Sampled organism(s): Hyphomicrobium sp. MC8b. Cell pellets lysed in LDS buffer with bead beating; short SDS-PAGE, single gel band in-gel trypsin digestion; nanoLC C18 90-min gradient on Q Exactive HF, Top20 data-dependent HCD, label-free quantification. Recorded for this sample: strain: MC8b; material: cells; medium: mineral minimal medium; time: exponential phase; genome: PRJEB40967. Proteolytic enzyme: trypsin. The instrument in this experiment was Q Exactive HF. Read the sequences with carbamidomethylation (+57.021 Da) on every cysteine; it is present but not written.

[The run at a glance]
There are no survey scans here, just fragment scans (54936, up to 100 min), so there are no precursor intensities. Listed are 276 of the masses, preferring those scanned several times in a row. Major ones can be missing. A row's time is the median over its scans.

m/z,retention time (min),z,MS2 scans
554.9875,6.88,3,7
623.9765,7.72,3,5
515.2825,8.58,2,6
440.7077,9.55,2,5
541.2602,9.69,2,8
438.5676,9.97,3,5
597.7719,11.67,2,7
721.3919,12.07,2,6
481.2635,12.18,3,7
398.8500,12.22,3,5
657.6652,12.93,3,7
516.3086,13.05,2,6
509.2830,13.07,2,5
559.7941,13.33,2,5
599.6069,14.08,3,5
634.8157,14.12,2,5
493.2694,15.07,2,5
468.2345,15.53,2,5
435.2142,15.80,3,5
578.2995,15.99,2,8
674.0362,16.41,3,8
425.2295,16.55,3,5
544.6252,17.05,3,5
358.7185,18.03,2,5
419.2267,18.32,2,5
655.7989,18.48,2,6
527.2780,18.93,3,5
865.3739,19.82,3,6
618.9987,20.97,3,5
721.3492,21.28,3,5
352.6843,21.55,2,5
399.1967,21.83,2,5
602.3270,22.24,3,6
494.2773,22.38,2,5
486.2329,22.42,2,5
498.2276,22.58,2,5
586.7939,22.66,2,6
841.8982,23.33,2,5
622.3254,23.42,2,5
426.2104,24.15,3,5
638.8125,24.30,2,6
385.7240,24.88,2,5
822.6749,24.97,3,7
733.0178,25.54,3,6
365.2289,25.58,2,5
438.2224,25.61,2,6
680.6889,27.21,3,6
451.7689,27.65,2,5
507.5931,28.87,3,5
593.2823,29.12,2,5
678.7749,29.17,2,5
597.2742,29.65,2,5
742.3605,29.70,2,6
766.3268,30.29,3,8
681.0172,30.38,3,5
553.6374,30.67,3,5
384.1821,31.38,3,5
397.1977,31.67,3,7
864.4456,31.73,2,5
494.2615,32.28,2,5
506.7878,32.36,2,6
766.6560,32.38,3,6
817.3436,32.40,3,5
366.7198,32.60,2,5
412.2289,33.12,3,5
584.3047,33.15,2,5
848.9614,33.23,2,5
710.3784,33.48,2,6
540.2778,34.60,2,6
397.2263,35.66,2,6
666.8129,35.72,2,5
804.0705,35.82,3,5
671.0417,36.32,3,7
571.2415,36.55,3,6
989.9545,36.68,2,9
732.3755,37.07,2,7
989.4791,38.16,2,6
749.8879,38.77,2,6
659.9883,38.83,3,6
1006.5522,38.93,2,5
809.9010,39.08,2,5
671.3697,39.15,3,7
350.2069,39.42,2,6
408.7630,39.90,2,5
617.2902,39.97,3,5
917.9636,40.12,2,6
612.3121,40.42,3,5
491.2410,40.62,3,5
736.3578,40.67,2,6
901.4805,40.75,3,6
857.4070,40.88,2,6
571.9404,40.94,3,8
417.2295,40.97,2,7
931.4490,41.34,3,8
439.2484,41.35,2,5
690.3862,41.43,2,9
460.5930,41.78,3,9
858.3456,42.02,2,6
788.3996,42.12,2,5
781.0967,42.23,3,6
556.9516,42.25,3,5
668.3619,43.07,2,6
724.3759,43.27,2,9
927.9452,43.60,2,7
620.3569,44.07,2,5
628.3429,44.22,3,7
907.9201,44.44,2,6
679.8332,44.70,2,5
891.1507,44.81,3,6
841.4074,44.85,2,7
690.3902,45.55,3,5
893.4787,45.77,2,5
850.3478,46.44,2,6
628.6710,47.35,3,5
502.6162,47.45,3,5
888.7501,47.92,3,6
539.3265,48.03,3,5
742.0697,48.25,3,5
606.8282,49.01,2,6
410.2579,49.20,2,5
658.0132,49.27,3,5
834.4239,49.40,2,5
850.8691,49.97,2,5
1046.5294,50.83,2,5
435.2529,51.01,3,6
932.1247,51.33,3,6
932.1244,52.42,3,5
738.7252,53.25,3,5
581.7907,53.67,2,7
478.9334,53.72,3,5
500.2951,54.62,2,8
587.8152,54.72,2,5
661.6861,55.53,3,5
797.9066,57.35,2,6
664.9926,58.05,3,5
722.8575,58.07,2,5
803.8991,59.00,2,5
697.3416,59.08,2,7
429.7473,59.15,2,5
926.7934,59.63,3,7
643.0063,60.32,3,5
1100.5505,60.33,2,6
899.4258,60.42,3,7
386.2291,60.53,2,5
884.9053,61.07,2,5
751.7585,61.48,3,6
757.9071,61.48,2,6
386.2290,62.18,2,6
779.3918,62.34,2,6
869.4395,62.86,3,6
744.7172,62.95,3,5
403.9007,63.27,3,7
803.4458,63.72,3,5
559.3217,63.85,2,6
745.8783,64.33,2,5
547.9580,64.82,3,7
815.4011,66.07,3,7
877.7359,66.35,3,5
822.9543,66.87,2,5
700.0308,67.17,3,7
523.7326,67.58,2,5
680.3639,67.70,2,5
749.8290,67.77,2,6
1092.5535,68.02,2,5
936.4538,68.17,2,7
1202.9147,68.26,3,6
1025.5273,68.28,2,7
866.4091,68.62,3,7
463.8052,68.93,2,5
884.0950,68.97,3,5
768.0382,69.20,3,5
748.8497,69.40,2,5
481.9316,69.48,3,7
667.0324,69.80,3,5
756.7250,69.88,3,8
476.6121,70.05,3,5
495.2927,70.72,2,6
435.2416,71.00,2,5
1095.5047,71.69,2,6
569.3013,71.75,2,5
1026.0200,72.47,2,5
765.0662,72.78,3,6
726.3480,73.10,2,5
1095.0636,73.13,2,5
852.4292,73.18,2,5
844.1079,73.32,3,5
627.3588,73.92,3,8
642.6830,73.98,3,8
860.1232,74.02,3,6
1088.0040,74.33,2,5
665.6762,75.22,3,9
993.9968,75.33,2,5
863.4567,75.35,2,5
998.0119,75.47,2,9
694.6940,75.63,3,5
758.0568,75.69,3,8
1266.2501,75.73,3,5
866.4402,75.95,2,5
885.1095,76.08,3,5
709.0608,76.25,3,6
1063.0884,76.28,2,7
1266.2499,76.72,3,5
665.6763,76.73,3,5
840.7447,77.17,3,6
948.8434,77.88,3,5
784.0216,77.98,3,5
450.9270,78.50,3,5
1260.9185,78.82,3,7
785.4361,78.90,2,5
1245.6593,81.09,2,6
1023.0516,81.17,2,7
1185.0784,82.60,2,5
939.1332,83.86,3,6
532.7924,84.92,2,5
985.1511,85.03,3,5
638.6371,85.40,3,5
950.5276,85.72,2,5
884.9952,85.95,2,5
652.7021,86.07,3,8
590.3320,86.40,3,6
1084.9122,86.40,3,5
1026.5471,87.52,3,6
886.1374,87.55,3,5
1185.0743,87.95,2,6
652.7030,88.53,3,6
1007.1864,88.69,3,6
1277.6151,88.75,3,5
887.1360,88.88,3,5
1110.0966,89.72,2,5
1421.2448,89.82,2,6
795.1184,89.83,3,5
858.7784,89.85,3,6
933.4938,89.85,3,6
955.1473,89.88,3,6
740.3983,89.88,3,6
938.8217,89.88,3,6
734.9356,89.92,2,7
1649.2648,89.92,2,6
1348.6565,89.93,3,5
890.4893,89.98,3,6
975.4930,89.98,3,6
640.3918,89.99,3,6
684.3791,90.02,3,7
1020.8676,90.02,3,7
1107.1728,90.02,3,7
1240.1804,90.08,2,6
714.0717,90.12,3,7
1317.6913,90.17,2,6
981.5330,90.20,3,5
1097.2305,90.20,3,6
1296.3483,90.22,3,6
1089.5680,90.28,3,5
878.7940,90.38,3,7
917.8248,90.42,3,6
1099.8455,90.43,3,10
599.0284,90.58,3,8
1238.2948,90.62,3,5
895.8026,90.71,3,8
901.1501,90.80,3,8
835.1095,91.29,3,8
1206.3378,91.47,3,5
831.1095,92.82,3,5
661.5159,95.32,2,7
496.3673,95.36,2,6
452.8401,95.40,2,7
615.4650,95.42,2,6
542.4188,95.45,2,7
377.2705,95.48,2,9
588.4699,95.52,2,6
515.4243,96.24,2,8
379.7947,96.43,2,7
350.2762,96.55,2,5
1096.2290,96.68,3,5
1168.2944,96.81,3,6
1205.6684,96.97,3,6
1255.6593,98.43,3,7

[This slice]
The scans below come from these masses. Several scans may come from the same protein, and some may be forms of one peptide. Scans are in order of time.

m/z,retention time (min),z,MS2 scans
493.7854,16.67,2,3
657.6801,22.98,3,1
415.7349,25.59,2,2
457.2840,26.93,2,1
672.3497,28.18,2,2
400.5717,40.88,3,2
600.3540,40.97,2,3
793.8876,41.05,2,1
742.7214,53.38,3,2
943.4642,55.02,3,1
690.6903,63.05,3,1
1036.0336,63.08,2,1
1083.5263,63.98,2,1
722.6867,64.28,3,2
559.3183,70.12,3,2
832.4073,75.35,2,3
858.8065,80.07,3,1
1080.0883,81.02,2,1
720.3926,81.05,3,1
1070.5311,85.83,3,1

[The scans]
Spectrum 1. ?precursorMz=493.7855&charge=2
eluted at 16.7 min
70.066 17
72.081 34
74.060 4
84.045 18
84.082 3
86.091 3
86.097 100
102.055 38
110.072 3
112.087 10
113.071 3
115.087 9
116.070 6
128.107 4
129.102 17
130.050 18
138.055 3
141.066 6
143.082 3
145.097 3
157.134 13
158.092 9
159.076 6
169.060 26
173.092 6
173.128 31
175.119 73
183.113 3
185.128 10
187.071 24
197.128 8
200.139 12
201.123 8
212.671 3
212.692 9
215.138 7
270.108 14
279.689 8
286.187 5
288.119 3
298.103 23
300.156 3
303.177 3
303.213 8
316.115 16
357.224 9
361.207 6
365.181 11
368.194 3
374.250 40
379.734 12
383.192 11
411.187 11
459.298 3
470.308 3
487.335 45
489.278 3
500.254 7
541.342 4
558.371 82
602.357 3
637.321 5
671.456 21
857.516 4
What it could be:
  EGEIAIAKR, 0.99
Source protein: RNA polymerase sigma factor RpoD (rpoD, A0A1I7NWS9, Hyphomicrobium facile)
Assigned peaks: 86.097 [Imm-L/I], 558.371 [y5], 175.119 [y1], 487.335 [y4], 374.250 [y3], 102.055 [a1], 169.060 [b2-18], 187.071 [b2], 298.103 [b3-18], 671.456 [y6], 84.045 [Imm-E-18], 316.115 [b3], 157.134 [internal IA-28], 200.139 [internal AK], 411.187 [b4-18], 185.128 [internal IA], 112.087 [Imm-R-17], 158.092 [y1-17], 357.224 [y3-17], 279.689 [y5^2], 303.213 [y2], 159.076 [a2], 286.187 [y2-17], 857.516 [y8], 541.342 [y5-17], 300.156 [internal GEI], 470.308 [y4-17], 288.119 [a3], 84.082 [Imm-K-17]

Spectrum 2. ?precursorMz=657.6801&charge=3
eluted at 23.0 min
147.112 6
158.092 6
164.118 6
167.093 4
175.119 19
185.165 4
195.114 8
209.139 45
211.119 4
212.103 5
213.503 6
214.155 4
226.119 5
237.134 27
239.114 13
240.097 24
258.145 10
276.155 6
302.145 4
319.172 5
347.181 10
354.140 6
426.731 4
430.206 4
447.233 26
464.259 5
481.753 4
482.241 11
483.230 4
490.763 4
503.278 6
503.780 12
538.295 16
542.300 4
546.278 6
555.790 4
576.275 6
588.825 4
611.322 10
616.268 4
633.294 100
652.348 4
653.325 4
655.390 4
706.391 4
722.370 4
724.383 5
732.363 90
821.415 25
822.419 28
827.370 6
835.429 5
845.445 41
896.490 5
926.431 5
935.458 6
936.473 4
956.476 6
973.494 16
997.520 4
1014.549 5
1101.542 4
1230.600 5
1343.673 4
What it could be: no confident match

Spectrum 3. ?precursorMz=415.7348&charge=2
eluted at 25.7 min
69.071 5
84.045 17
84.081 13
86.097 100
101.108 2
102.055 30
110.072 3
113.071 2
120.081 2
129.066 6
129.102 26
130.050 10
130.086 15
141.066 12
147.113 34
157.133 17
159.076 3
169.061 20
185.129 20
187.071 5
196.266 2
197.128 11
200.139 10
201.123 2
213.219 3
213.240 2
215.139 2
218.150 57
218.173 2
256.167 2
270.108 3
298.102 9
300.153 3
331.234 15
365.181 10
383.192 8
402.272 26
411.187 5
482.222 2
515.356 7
Relative to scan 1, the neutral mass is about 156.10 Da lighter. Shared peaks include scan 1's b2. Moved by the same mass: that scan's y2 to 147.113 (y1 here), y3 to 218.150 (y2 here), y4 to 331.234 (y3 here), y5 to 402.272 (y4 here), y6 to 515.356 (y5 here).
What it could be:
  EGEIAIAK, 0.99
Source protein: RNA polymerase sigma factor RpoD (rpoD, A0A1I7NWS9, Hyphomicrobium facile)
Assigned peaks: 86.097 [Imm-L/I], 218.150 [y2], 147.113 [y1], 102.055 [a1], 402.272 [y4], 129.102 [y1-18], 185.129 [internal IA], 169.061 [b2-18], 157.133 [internal IA-28], 84.045 [Imm-E-18], 331.234 [y3], 130.086 [y1-17], 84.081 [Imm-K-17], 200.139 [y2-18], 298.102 [b3-18], 515.356 [y5], 187.071 [b2], 411.187 [b4-18], 300.153 [internal GEI], 159.076 [a2], 201.123 [y2-17], 101.108 [Imm-K], 482.222 [b5-18], 256.167 [internal AIA]

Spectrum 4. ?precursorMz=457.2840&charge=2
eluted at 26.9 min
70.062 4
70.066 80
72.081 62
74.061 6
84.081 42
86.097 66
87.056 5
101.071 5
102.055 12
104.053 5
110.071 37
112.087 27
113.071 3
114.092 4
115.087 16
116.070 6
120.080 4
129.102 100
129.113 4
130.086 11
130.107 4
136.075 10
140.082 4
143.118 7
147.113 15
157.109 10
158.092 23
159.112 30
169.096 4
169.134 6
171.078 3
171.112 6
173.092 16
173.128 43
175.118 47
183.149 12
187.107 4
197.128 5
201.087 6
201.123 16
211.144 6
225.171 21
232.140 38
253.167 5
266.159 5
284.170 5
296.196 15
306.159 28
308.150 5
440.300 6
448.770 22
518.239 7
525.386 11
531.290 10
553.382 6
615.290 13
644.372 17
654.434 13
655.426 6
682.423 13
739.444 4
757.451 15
What it could be:
  RLIGLEGR, 0.99
Source protein: RNA polymerase sigma factor RpoD (rpoD, A0A1I7NWS9, Hyphomicrobium facile)
Assigned peaks: 86.097 [Imm-L/I], 175.118 [y1], 232.140 [y2], 112.087 [Imm-R-17], 158.092 [y1-17], 448.770 [precursor-17^2], 644.372 [y6], 757.451 [y7], 682.423 [b6], 102.055 [Imm-E], 525.386 [a5], 157.109 [y1-18], 531.290 [y5], 440.300 [b4], 553.382 [b5], 253.167 [b2-17], 129.113 [a1], 739.444 [b7]

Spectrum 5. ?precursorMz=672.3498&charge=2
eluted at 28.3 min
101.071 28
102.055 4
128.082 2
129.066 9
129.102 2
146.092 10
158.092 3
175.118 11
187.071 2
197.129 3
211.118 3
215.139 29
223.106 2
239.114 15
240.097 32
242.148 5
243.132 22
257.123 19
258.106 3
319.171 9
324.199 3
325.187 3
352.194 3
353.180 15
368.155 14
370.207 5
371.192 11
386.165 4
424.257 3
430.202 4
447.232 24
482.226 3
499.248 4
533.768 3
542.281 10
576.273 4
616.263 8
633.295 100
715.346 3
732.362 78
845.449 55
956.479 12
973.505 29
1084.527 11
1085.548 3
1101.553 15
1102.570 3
What it could be: unknown

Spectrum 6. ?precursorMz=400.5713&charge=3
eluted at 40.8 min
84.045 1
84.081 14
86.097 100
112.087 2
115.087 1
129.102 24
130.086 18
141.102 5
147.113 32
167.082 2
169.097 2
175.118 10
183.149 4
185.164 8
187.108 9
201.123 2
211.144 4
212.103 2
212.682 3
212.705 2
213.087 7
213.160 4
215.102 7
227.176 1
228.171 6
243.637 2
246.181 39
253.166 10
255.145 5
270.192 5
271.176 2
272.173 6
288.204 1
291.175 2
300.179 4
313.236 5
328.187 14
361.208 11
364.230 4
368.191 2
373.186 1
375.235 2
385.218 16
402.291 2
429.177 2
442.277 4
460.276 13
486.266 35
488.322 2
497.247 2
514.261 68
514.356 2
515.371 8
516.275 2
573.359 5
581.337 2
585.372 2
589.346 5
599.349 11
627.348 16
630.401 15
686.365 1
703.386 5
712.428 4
What it could be:
  IRDEIIVDVK, 0.99
Source protein: RNA polymerase sigma factor RpoD (rpoD, A0A1I7NWS9, Hyphomicrobium facile)
Assigned peaks: 86.097 [Imm-L/I], 514.261 [b4], 246.181 [y2], 486.266 [a4], 147.113 [y1], 129.102 [y1-18], 130.086 [y1-17], 627.348 [b5], 385.218 [b3], 328.187 [internal IVD], 84.081 [Imm-K-17], 460.276 [y4], 599.349 [a5], 361.208 [y3], 253.166 [b2-17], 187.108 [internal VD-28], 185.164 [internal IV-28], 215.102 [internal VD], 228.171 [y2-18], 573.359 [y5], 270.192 [b2], 213.160 [internal IV], 368.191 [b3-17], 112.087 [Imm-R-17], 227.176 [internal II], 84.045 [Imm-E-18]

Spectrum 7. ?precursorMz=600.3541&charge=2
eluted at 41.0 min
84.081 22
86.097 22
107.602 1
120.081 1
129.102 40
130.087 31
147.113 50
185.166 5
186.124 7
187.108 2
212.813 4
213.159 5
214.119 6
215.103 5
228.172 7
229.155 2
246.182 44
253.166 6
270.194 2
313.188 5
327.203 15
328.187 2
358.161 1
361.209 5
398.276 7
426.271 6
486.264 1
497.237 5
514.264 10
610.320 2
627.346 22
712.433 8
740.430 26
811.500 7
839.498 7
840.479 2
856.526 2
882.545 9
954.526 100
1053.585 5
Same neutral mass as scan 6, at another charge and at about the same time. Shared peaks include that scan's b2, b4, b5, y1, y2 and y3.
What it could be:
  IRDEIIVDVK, 0.99
Source protein: RNA polymerase sigma factor RpoD (rpoD, A0A1I7NWS9, Hyphomicrobium facile)
Assigned peaks: 954.526 [b8], 147.113 [y1], 246.182 [y2], 129.102 [y1-18], 130.087 [y1-17], 740.430 [b6], 86.097 [Imm-L/I], 627.346 [b5], 84.081 [Imm-K-17], 514.264 [b4], 712.433 [a6], 811.500 [a7], 228.172 [y2-18], 839.498 [b7], 253.166 [b2-17], 215.103 [internal VD], 497.237 [b4-17], 185.166 [internal IV-28], 213.159 [internal IV], 361.209 [y3], 610.320 [b5-17], 328.187 [internal IVD], 229.155 [y2-17], 270.194 [b2], 187.108 [internal VD-28], 358.161 [internal DEI], 486.264 [a4]

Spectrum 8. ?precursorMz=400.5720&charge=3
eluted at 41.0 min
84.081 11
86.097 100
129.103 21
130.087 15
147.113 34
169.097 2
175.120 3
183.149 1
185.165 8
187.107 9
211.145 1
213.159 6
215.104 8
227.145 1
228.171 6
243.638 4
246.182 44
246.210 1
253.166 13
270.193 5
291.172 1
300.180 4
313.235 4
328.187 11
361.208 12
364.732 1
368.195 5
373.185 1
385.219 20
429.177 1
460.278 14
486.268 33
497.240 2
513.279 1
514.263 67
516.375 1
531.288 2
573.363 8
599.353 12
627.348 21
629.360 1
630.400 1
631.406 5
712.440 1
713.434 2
Same neutral mass as scan 7, in a different charge state and at about the same time. Recurring here: that scan's b2, b4, b5, y1, y2 and y3.
What it could be:
  IRDEIIVDVK, 0.99
Source protein: RNA polymerase sigma factor RpoD (rpoD, A0A1I7NWS9, Hyphomicrobium facile)
Assigned peaks: 86.097 [Imm-L/I], 514.263 [b4], 246.182 [y2], 147.113 [y1], 486.268 [a4], 627.348 [b5], 129.103 [y1-18], 385.219 [b3], 130.087 [y1-17], 460.278 [y4], 253.166 [b2-17], 361.208 [y3], 599.353 [a5], 328.187 [internal IVD], 84.081 [Imm-K-17], 187.107 [internal VD-28], 215.104 [internal VD], 185.165 [internal IV-28], 573.363 [y5], 228.171 [y2-18], 213.159 [internal IV], 368.195 [b3-17], 270.193 [b2], 497.240 [b4-17]

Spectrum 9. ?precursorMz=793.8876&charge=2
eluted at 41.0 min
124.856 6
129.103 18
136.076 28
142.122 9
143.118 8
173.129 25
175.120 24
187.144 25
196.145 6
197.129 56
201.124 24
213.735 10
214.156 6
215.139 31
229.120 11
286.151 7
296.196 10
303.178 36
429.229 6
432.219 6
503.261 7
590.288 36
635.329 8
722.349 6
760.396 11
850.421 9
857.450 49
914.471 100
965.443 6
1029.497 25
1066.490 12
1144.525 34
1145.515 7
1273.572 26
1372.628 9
What it could be:
  LTVEDDGPGLSAEQR, 0.99
Source protein: histidine kinase (SAMN04488557_4205, A0A1I7NX17, Hyphomicrobium facile)
Assigned peaks: 914.471 [y9], 197.129 [b2-18], 857.450 [y8], 590.288 [y5], 303.178 [y2], 1144.525 [y11], 215.139 [b2], 1273.572 [y12], 1029.497 [y10], 187.144 [a2], 173.129 [internal TV-28], 175.120 [y1], 201.124 [internal TV], 229.120 [internal VE], 760.396 [y7], 296.196 [b3-18], 1372.628 [y13], 503.261 [y4], 286.151 [y2-17], 429.229 [y8^2], 432.219 [y3]

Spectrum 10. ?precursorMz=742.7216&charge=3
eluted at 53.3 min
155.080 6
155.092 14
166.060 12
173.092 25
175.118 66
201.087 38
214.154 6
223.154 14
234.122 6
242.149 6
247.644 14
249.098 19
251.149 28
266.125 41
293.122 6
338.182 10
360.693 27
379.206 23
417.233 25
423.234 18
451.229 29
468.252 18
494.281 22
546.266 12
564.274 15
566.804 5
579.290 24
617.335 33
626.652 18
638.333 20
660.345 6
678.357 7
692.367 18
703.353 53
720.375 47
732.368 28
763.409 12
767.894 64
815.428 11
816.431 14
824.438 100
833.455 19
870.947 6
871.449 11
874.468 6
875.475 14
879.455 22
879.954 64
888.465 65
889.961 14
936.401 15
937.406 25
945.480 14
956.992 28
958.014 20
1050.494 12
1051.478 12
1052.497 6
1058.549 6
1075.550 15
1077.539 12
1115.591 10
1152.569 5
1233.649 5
What it could be:
  AEIHQLATETGLEIPEYRR, 0.99
Source protein: a variant or close relative of RNA polymerase sigma factor RpoD (rpoD, A0A1I7NWS9, Hyphomicrobium facile)
Assigned peaks: 824.438 [y14^2], 175.118 [y1], 888.465 [y15^2], 879.954 [y15-17^2], 767.894 [y13^2], 703.353 [y5-17], 720.375 [y5], 266.125 [internal HQ], 201.087 [b2], 617.335 [y10^2], 451.229 [b4], 251.149 [internal IH], 956.992 [y16^2], 732.368 [y12^2], 360.693 [y5^2], 417.233 [y6^2], 173.092 [a2], 579.290 [b5], 379.206 [internal IHQ], 494.281 [y3], 879.455 [y15-18^2], 638.333 [y16^3], 833.455 [y6], 423.234 [a4], 692.367 [b6], 945.480 [y7-17], 223.154 [internal IH-28], 816.431 [y6-17], 247.644 [y3^2], 763.409 [b7], 546.266 [internal PEYR], 815.428 [y14-18^2], 1115.591 [y9-17], 214.154 [internal QL-28], 1058.549 [y8-17], 242.149 [internal QL], 566.804 [y9^2], 1233.649 [y10]

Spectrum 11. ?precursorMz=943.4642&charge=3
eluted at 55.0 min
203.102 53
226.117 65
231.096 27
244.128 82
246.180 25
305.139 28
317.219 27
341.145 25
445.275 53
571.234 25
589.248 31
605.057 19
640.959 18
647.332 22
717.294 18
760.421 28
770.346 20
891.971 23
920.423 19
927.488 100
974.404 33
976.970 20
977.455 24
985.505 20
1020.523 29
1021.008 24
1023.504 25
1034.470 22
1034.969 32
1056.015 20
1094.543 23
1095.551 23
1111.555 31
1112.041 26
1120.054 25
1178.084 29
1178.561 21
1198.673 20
What it could be:
  TEDKDQAADAPERDSPLLDLSDQAVK at M+1, 0.99
Source protein: RNA polymerase sigma factor RpoD (rpoD, A0A1I7NWS9, Hyphomicrobium facile)
Assigned peaks: 927.488 [y17^2], 244.128 [internal DK], 203.102 [a2], 445.275 [y4], 974.404 [b9], 1034.969 [b19^2 iso1], 589.248 [b5], 1111.555 [y21-17^2], 1020.523 [y19^2], 760.421 [y7], 231.096 [b2], 317.219 [y3], 1120.054 [y21^2], 246.180 [y2], 571.234 [b5-18], 891.971 [y16^2], 1034.470 [b19^2], 647.332 [y6], 976.970 [b18^2], 1198.673 [y11], 770.346 [b7-18], 1056.015 [y20^2], 920.423 [b17^2], 717.294 [b6]

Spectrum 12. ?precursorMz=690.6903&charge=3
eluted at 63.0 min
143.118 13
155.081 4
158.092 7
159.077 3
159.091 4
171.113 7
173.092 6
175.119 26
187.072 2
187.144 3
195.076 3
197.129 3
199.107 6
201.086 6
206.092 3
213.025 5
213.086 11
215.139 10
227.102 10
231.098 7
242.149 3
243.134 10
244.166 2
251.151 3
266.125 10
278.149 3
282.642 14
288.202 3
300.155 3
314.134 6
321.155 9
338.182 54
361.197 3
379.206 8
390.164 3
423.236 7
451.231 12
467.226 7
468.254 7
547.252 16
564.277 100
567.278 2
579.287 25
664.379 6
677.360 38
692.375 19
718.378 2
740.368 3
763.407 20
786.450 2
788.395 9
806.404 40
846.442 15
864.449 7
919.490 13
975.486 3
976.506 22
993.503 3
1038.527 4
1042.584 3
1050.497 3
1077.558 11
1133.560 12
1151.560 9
Against scan 10, this peptide measures about 156.09 Da lighter. Recurring here: scan 10's b2, b4, b5, b6, b7 and y1. Shifted by that mass, divided by the ion's charge: scan 10's y3 to 338.182 (y2 here), y5 to 564.277 (y4 here), y5^2 to 282.642 (y4^2 here), y6 to 677.360 (y5 here), y10 to 1077.558 (y9 here).
What it could be:
  AEIHQLATETGLEIPEYR, 0.99
Source protein: a variant or close relative of RNA polymerase sigma factor RpoD (rpoD, A0A1I7NWS9, Hyphomicrobium facile)
Assigned peaks: 564.277 [y4], 338.182 [y2], 806.404 [y6], 677.360 [y5], 175.119 [y1], 579.287 [b5], 976.506 [y8], 763.407 [b7], 692.375 [b6], 547.252 [y4-17], 846.442 [b8-18], 282.642 [y4^2], 143.118 [internal GL-28], 919.490 [y7], 451.231 [b4], 1133.560 [b11-18], 213.086 [internal TE-18], 1077.558 [y9], 266.125 [internal HQ], 227.102 [internal PE], 215.139 [internal EI-28], 243.134 [internal EI], 1151.560 [b11], 788.395 [y6-18], 321.155 [y2-17], 379.206 [internal IHQ], 231.098 [internal TE], 864.449 [b8], 467.226 [y3], 171.113 [internal GL], 158.092 [y1-17], 423.236 [a4], 173.092 [a2], 199.107 [internal PE-28], 664.379 [a6], 201.086 [b2], 975.486 [b9-18], 251.151 [internal IH], 390.164 [internal PEY], 993.503 [b9], 159.077 [internal TG], 242.149 [internal QL], 300.155 [internal GLE], 567.278 [b11-18^2]

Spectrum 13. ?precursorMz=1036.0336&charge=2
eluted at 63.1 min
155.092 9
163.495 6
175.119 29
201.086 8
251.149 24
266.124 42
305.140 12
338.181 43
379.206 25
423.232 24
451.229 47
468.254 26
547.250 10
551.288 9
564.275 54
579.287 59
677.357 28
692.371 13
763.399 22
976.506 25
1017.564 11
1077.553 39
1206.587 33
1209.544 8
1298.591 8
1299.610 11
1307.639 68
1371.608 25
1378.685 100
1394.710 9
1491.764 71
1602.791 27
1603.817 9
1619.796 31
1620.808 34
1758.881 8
What it could be:
  AEIHQLATETGLEIPEYR at M+1, 0.99
Source protein: a variant or close relative of RNA polymerase sigma factor RpoD (rpoD, A0A1I7NWS9, Hyphomicrobium facile)
Assigned peaks: 1378.685 [y12], 1491.764 [y13], 1307.639 [y11], 579.287 [b5], 564.275 [y4], 451.229 [b4], 338.181 [y2], 266.124 [internal HQ], 1077.553 [y9], 1206.587 [y10], 175.119 [y1], 677.357 [y5], 1602.791 [y14-17], 976.506 [y8], 379.206 [internal IHQ], 251.149 [internal IH], 423.232 [a4], 763.399 [b7], 692.371 [b6], 547.250 [y4-17], 551.288 [a5], 1603.817 [b15], 201.086 [b2]

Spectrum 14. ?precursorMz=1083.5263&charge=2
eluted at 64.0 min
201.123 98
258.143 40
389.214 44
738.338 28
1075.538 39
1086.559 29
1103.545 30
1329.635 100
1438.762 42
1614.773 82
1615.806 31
What it could be:
  DIDQQLSRFPEVGEYNQK, 0.90
Assigned peaks: 1329.635 [b11], 201.123 [a2], 1614.773 [b14], 389.214 [y3], 258.143 [y2-17], 1103.545 [b9], 738.338 [y6]

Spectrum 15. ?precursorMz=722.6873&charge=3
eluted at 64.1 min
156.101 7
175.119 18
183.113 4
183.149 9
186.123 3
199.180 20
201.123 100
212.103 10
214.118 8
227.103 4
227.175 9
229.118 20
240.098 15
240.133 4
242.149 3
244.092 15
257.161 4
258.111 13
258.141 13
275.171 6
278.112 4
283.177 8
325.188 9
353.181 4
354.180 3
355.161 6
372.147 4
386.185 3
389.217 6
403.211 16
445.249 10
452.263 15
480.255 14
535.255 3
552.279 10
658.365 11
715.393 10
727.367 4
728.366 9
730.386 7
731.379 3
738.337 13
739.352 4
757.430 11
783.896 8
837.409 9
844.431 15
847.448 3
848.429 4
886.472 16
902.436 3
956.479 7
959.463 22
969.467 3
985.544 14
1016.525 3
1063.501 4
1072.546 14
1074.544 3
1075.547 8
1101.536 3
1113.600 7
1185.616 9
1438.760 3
What it could be:
  DIDQQLSRFPEVGEYNQK, 0.99
Assigned peaks: 201.123 [a2], 229.118 [b2], 258.141 [y2-17], 738.337 [y6], 552.279 [y4], 837.409 [y7], 783.896 [y13^2], 956.479 [b8], 275.171 [y2], 389.217 [y3], 1063.501 [y9], 727.367 [y12^2], 257.161 [y2-18], 535.255 [y4-17], 969.467 [y16^2]
Apparently also in the isolation window: EQIIDEAQLPMR (2+), giving 175.119 [y1], 403.211 [y3], 715.393 [y6], 844.431 [y7], 959.463 [y8], 1072.546 [y9]

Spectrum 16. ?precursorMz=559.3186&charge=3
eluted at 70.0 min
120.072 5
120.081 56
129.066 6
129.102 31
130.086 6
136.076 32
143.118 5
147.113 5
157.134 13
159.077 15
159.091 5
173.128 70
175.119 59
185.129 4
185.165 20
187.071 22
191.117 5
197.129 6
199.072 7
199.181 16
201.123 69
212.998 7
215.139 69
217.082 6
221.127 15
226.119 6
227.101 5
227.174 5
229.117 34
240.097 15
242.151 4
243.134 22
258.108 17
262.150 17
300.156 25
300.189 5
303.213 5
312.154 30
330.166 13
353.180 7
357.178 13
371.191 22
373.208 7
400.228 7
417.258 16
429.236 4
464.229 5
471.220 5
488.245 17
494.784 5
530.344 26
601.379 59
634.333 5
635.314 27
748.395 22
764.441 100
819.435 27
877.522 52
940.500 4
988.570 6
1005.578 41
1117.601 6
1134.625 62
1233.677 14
What it could be:
  IESLVEQLYAINKR, 0.99
Source protein: RNA polymerase sigma factor RpoD (rpoD, A0A1I7NWS9, Hyphomicrobium facile)
Assigned peaks: 764.441 [y6], 173.128 [internal SL-28], 201.123 [internal SL], 215.139 [a2], 1134.625 [y9], 175.119 [y1], 601.379 [y5], 877.522 [y7], 1005.578 [y8], 229.117 [internal VE], 136.076 [Imm-Y], 312.154 [b3-18], 530.344 [y4], 243.134 [b2], 371.191 [internal EQL], 258.108 [internal EQ], 417.258 [y3], 240.097 [internal EQ-18], 1233.677 [y10], 357.178 [internal VEQ], 330.166 [b3], 157.134 [internal AI-28], 353.180 [internal EQL-18], 199.072 [internal ES-18], 400.228 [y3-17], 217.082 [internal ES], 1117.601 [y9-17], 988.570 [y8-17], 303.213 [y2], 494.784 [y8-17^2], 300.189 [internal SLV], 185.129 [internal AI], 242.151 [internal QL], 429.236 [internal ESLV]

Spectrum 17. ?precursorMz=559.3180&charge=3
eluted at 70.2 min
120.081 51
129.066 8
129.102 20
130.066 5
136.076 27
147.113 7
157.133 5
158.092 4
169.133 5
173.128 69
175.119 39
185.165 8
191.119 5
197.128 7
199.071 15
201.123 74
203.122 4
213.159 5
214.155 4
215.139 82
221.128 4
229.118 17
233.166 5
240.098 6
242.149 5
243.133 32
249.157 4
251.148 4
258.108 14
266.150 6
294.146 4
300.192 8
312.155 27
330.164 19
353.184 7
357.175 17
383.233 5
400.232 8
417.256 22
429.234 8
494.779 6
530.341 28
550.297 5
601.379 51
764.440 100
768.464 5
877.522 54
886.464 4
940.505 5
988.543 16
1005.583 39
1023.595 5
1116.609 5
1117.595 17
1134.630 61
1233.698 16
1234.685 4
The same precursor as scan 16 and at about the same time. Shared peaks include that scan's y3, y4, y5, y6, y7, y8, y9 and y10.
What it could be:
  IESLVEQLYAINKR, 0.99
Source protein: RNA polymerase sigma factor RpoD (rpoD, A0A1I7NWS9, Hyphomicrobium facile)
Assigned peaks: 764.440 [y6], 215.139 [a2], 201.123 [internal SL], 173.128 [internal SL-28], 1134.630 [y9], 877.522 [y7], 601.379 [y5], 175.119 [y1], 1005.583 [y8], 243.133 [b2], 530.341 [y4], 136.076 [Imm-Y], 312.155 [b3-18], 417.256 [y3], 330.164 [b3], 229.118 [internal VE], 357.175 [internal VEQ], 1117.595 [y9-17], 1233.698 [y10], 988.543 [y8-17], 258.108 [internal EQ], 300.192 [internal SLV], 429.234 [internal ESLV], 185.165 [internal LV-28], 400.232 [y3-17], 240.098 [internal EQ-18], 494.779 [y8-17^2], 213.159 [internal LV], 242.149 [internal QL], 1116.609 [y9-18], 214.155 [internal QL-28], 158.092 [y1-17]

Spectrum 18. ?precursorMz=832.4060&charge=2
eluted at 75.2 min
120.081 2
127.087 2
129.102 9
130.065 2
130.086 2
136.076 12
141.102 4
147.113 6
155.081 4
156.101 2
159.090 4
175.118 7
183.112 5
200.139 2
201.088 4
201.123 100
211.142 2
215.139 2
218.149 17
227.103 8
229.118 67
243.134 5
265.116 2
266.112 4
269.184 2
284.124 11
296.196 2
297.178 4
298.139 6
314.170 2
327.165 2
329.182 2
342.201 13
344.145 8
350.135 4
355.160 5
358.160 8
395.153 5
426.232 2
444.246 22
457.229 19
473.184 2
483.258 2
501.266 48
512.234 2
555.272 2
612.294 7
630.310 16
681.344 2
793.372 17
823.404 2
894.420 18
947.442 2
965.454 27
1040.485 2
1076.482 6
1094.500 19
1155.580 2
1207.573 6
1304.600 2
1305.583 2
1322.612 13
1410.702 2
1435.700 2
What it could be:
  DIIDLEATYEGPEAK, 0.99
Source protein: RNA polymerase sigma factor RpoD (rpoD, A0A1I7NWS9, Hyphomicrobium facile)
Assigned peaks: 201.123 [a2], 229.118 [b2], 501.266 [y5], 965.454 [y9], 444.246 [y4], 457.229 [b4], 1094.500 [y10], 894.420 [y8], 218.149 [y2], 793.372 [y7], 630.310 [y6], 1322.612 [y12], 342.201 [b3], 136.076 [Imm-Y], 284.124 [internal EGP], 129.102 [y1-18], 227.103 [internal PE], 358.160 [internal DLE], 612.294 [y6-18], 1207.573 [y11], 298.139 [internal PEA], 1076.482 [y10-18], 147.113 [y1], 355.160 [internal GPEA], 243.134 [internal LE], 266.112 [internal EGP-18], 350.135 [internal YEG], 155.081 [internal GP], 201.088 [internal EA], 329.182 [y3-18], 947.442 [y9-18], 483.258 [y5-18], 200.139 [y2-18], 127.087 [internal GP-28], 681.344 [b6-18], 1305.583 [y12-17], 130.086 [y1-17], 426.232 [y4-18], 1304.600 [y12-18], 265.116 [internal TY], 314.170 [internal LEA], 823.404 [precursor-18^2], 215.139 [internal LE-28], 1435.700 [y13]

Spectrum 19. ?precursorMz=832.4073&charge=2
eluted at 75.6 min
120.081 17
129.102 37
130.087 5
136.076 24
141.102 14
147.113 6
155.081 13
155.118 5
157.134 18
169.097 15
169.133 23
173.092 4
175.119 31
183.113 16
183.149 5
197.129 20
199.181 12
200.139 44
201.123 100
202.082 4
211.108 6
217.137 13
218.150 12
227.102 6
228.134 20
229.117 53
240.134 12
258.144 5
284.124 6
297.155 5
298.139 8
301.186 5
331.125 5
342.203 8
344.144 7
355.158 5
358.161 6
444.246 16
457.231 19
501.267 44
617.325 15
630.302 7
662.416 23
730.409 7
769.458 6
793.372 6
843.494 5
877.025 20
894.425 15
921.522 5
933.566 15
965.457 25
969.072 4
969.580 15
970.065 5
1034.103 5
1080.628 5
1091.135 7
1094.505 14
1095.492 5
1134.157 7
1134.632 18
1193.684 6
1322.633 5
The same precursor as scan 18 and at about the same time. The peaks in common include scan 18's y2, y4, y5, y6, y7, y8, y9 and y10.
What it could be:
  DIIDLEATYEGPEAK, 0.99
Source protein: RNA polymerase sigma factor RpoD (rpoD, A0A1I7NWS9, Hyphomicrobium facile)
Assigned peaks: 201.123 [a2], 229.117 [b2], 200.139 [y2-18], 501.267 [y5], 129.102 [y1-18], 965.457 [y9], 136.076 [Imm-Y], 457.231 [b4], 444.246 [y4], 894.425 [y8], 1094.505 [y10], 218.150 [y2], 298.139 [internal PEA], 342.203 [b3], 630.302 [y6], 147.113 [y1], 284.124 [internal EGP], 211.108 [b2-18], 358.161 [internal DLE], 793.372 [y7], 130.087 [y1-17]

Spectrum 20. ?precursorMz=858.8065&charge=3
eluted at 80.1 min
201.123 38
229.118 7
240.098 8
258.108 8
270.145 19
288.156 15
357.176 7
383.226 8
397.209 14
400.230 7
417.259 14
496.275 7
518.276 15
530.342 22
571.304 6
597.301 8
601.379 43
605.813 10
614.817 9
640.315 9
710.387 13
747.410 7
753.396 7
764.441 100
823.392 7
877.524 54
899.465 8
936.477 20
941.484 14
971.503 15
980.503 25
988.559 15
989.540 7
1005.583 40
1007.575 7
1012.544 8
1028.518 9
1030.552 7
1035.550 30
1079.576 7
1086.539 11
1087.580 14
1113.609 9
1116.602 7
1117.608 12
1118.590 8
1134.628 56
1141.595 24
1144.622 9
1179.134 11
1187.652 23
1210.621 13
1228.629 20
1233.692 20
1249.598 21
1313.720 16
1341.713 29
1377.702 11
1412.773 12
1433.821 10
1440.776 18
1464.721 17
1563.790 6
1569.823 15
Relative to scan 16, the neutral mass is about 898.46 Da heavier. Shared peaks include scan 16's y3, y4, y5, y6, y7, y8, y9 and y10. Moved by the same mass: scan 16's b2 to 1141.595 (b10 here), b3 to 1228.629 (b11 here).
What it could be:
  SLSLNNNRIESLVEQLYAINKR, 0.99
Source protein: RNA polymerase sigma factor RpoD (rpoD, A0A1I7NWS9, Hyphomicrobium facile)
Assigned peaks: 764.441 [y6], 1134.628 [y9], 877.524 [y7], 601.379 [y5], 1005.583 [y8], 201.123 [b2], 1341.713 [b12], 1141.595 [b10], 1187.652 [y20^2], 530.342 [y4], 1233.692 [y10], 1228.629 [b11], 270.145 [b3-18], 1440.776 [b13], 1313.720 [a12], 1569.823 [b14], 288.156 [b3], 988.559 [y8-17], 1087.580 [y18^2], 417.259 [y3], 1210.621 [b11-18], 1117.608 [y9-17], 1179.134 [y20-17^2], 1433.821 [y12], 605.813 [b11-18^2], 614.817 [b11^2], 383.226 [b4-18], 1012.544 [b9], 258.108 [internal EQ], 240.098 [internal EQ-18], 899.465 [b8], 1079.576 [b19^2], 357.176 [internal VEQ], 400.230 [y3-17], 747.410 [y6-17], 229.118 [internal VE], 571.304 [b10^2]

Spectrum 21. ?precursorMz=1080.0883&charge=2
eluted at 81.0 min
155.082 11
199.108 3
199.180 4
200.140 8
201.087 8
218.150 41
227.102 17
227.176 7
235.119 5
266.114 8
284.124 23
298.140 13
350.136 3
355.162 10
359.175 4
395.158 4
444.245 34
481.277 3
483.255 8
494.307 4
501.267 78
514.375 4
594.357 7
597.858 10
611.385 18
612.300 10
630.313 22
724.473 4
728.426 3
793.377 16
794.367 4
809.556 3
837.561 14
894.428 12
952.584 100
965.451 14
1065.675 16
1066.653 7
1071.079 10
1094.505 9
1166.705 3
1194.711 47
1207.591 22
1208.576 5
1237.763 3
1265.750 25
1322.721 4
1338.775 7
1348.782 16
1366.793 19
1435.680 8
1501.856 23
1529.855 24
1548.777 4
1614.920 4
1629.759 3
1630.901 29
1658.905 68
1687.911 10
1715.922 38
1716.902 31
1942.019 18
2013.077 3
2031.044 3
Compared with scan 19, the neutral mass is about 495.36 Da heavier. Recurring here: that scan's y2, y4, y5, y6, y7, y8, y9 and y10. Shifted by that mass: scan 19's b2 to 724.473 (b6 here), b3 to 837.561 (b7 here), b4 to 952.584 (b8 here).
What it could be:
  ILLRDIIDLEATYEGPEAK, 0.99
Source protein: RNA polymerase sigma factor RpoD (rpoD, A0A1I7NWS9, Hyphomicrobium facile)
Assigned peaks: 952.584 [b8], 501.267 [y5], 1658.905 [b14], 1194.711 [b10], 218.150 [y2], 1715.922 [b15], 444.245 [y4], 1630.901 [a14], 1265.750 [b11], 1529.855 [b13], 1501.856 [a13], 284.124 [internal EGP], 630.313 [y6], 1207.591 [y11], 1366.793 [b12], 1942.019 [b17], 611.385 [b5], 227.102 [internal PE], 793.377 [y7], 1348.782 [b12-18], 1065.675 [b9], 837.561 [b7], 965.451 [y9], 298.140 [internal PEA], 894.428 [y8], 155.082 [internal GP], 612.300 [y6-18], 597.858 [b10^2], 1071.079 [precursor-18^2], 355.162 [internal GPEA], 1094.505 [y10], 266.114 [internal EGP-18], 1435.680 [y13], 200.140 [y2-18], 201.087 [internal EA], 483.255 [y5-18], 227.176 [b2], 594.357 [b5-17], 724.473 [b6], 1548.777 [y14], 199.180 [a2], 809.556 [a7], 350.136 [internal YEG], 2013.077 [b18], 199.108 [internal PE-28]

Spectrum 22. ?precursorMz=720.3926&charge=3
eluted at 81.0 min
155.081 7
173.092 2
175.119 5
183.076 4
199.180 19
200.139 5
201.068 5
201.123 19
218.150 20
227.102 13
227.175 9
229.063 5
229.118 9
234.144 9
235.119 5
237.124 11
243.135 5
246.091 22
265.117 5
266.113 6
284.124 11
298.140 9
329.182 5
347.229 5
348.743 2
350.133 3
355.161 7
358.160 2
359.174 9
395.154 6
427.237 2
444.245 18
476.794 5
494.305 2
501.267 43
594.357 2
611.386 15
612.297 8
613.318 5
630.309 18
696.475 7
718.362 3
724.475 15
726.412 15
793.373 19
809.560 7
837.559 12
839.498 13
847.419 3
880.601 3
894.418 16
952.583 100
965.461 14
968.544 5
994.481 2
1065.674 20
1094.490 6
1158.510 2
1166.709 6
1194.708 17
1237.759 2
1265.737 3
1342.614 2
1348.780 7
Same neutral mass as scan 21, at another charge and at about the same time. Recurring here: that scan's y2, y4, y5, y6, y7, y8, y9 and y10.
What it could be:
  ILLRDIIDLEATYEGPEAK, 0.99
Source protein: RNA polymerase sigma factor RpoD (rpoD, A0A1I7NWS9, Hyphomicrobium facile)
Assigned peaks: 952.583 [b8], 501.267 [y5], 218.150 [y2], 1065.674 [b9], 793.373 [y7], 201.123 [y2-17], 199.180 [a2], 630.309 [y6], 444.245 [y4], 1194.708 [b10], 894.418 [y8], 724.475 [b6], 611.386 [b5], 965.461 [y9], 227.102 [internal PE], 837.559 [b7], 284.124 [internal EGP], 237.124 [internal TY-28], 229.118 [internal DI], 227.175 [b2], 298.140 [internal PEA], 612.297 [y6-18], 696.475 [a6], 809.560 [a7], 1348.780 [b12-18], 155.081 [internal GP], 355.161 [internal GPEA], 266.113 [internal EGP-18], 1166.709 [a10], 1094.490 [y10], 476.794 [b8^2], 243.135 [internal LE], 329.182 [y3-18], 200.139 [y2-18], 265.117 [internal TY], 1265.737 [b11], 350.133 [internal YEG], 718.362 [y13^2], 1237.759 [a11], 358.160 [internal DLE], 594.357 [b5-17], 173.092 [internal AT]

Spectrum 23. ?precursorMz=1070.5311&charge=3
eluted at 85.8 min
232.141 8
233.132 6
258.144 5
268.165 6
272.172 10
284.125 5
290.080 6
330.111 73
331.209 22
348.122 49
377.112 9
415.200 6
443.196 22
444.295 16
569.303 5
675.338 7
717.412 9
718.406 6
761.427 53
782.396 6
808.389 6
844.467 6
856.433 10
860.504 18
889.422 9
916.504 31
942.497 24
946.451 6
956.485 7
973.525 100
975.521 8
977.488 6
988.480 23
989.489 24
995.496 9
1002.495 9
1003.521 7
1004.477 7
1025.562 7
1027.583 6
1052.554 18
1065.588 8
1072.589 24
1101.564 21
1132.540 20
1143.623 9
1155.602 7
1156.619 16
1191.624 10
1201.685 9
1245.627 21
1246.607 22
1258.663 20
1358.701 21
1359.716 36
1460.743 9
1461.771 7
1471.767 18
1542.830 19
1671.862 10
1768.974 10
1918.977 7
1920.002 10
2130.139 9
What it could be:
  EAM[+15.9949]IAGLCESPLTFQ[+0.9840]AIIIWRDELNDGK at M+2, 0.85
  something else, 0.15
Source protein: RNA polymerase sigma factor RpoD (rpoD, A0A1I7NWS9, Hyphomicrobium facile)
Assigned peaks: 330.111 [b3-18], 348.122 [b3], 1359.716 [y11 iso1], 443.196 [b4-18], 1245.627 [y10], 1358.701 [y11], 1132.540 [y9], 1542.830 [y13], 1471.767 [y12], 1920.002 [y16], 1671.862 [y14], 2130.139 [y18], 377.112 [internal CES], 675.338 [y6], 415.200 [y4-18], 946.451 [y8], 284.125 [b3-64]

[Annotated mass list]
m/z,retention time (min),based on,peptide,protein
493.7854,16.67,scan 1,EGEIAIAKR,rpoD
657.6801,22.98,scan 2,unlabelled,-
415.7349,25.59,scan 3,EGEIAIAK,rpoD
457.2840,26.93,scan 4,RLIGLEGR,rpoD
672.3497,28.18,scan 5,unlabelled,-
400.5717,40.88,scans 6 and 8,IRDEIIVDVK,rpoD
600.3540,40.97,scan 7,IRDEIIVDVK,rpoD
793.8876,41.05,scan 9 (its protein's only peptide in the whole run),LTVEDDGPGLSAEQR,histidine kinase (A0A1I7NX17) (rests on one peptide)
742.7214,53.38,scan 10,AEIHQLATETGLEIPEYRR,a variant or close relative of rpoD
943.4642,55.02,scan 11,TEDKDQAADAPERDSPLLDLSDQAVK at M+1,rpoD
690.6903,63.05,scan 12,AEIHQLATETGLEIPEYR,a variant or close relative of rpoD
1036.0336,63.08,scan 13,AEIHQLATETGLEIPEYR at M+1,a variant or close relative of rpoD
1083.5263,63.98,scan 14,DIDQQLSRFPEVGEYNQK,-
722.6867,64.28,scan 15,DIDQQLSRFPEVGEYNQK,-
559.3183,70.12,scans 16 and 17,IESLVEQLYAINKR,rpoD
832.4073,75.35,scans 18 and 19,DIIDLEATYEGPEAK,rpoD
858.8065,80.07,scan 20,SLSLNNNRIESLVEQLYAINKR,rpoD
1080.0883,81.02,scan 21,ILLRDIIDLEATYEGPEAK,rpoD
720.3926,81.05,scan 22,ILLRDIIDLEATYEGPEAK,rpoD
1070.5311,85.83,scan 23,EAM[+15.9949]IAGLCESPLTFQ[+0.9840]AIIIWRDELNDGK at M+2,rpoD

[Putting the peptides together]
- Scans 1, 3, 4, 6, 7, 8, 10, 11, 12, 13, 16, 17, 18, 19, 20, 21, 22 and 23: 12 peptides of RNA polymerase sigma factor RpoD (rpoD, A0A1I7NWS9, Hyphomicrobium facile) or of its close relatives.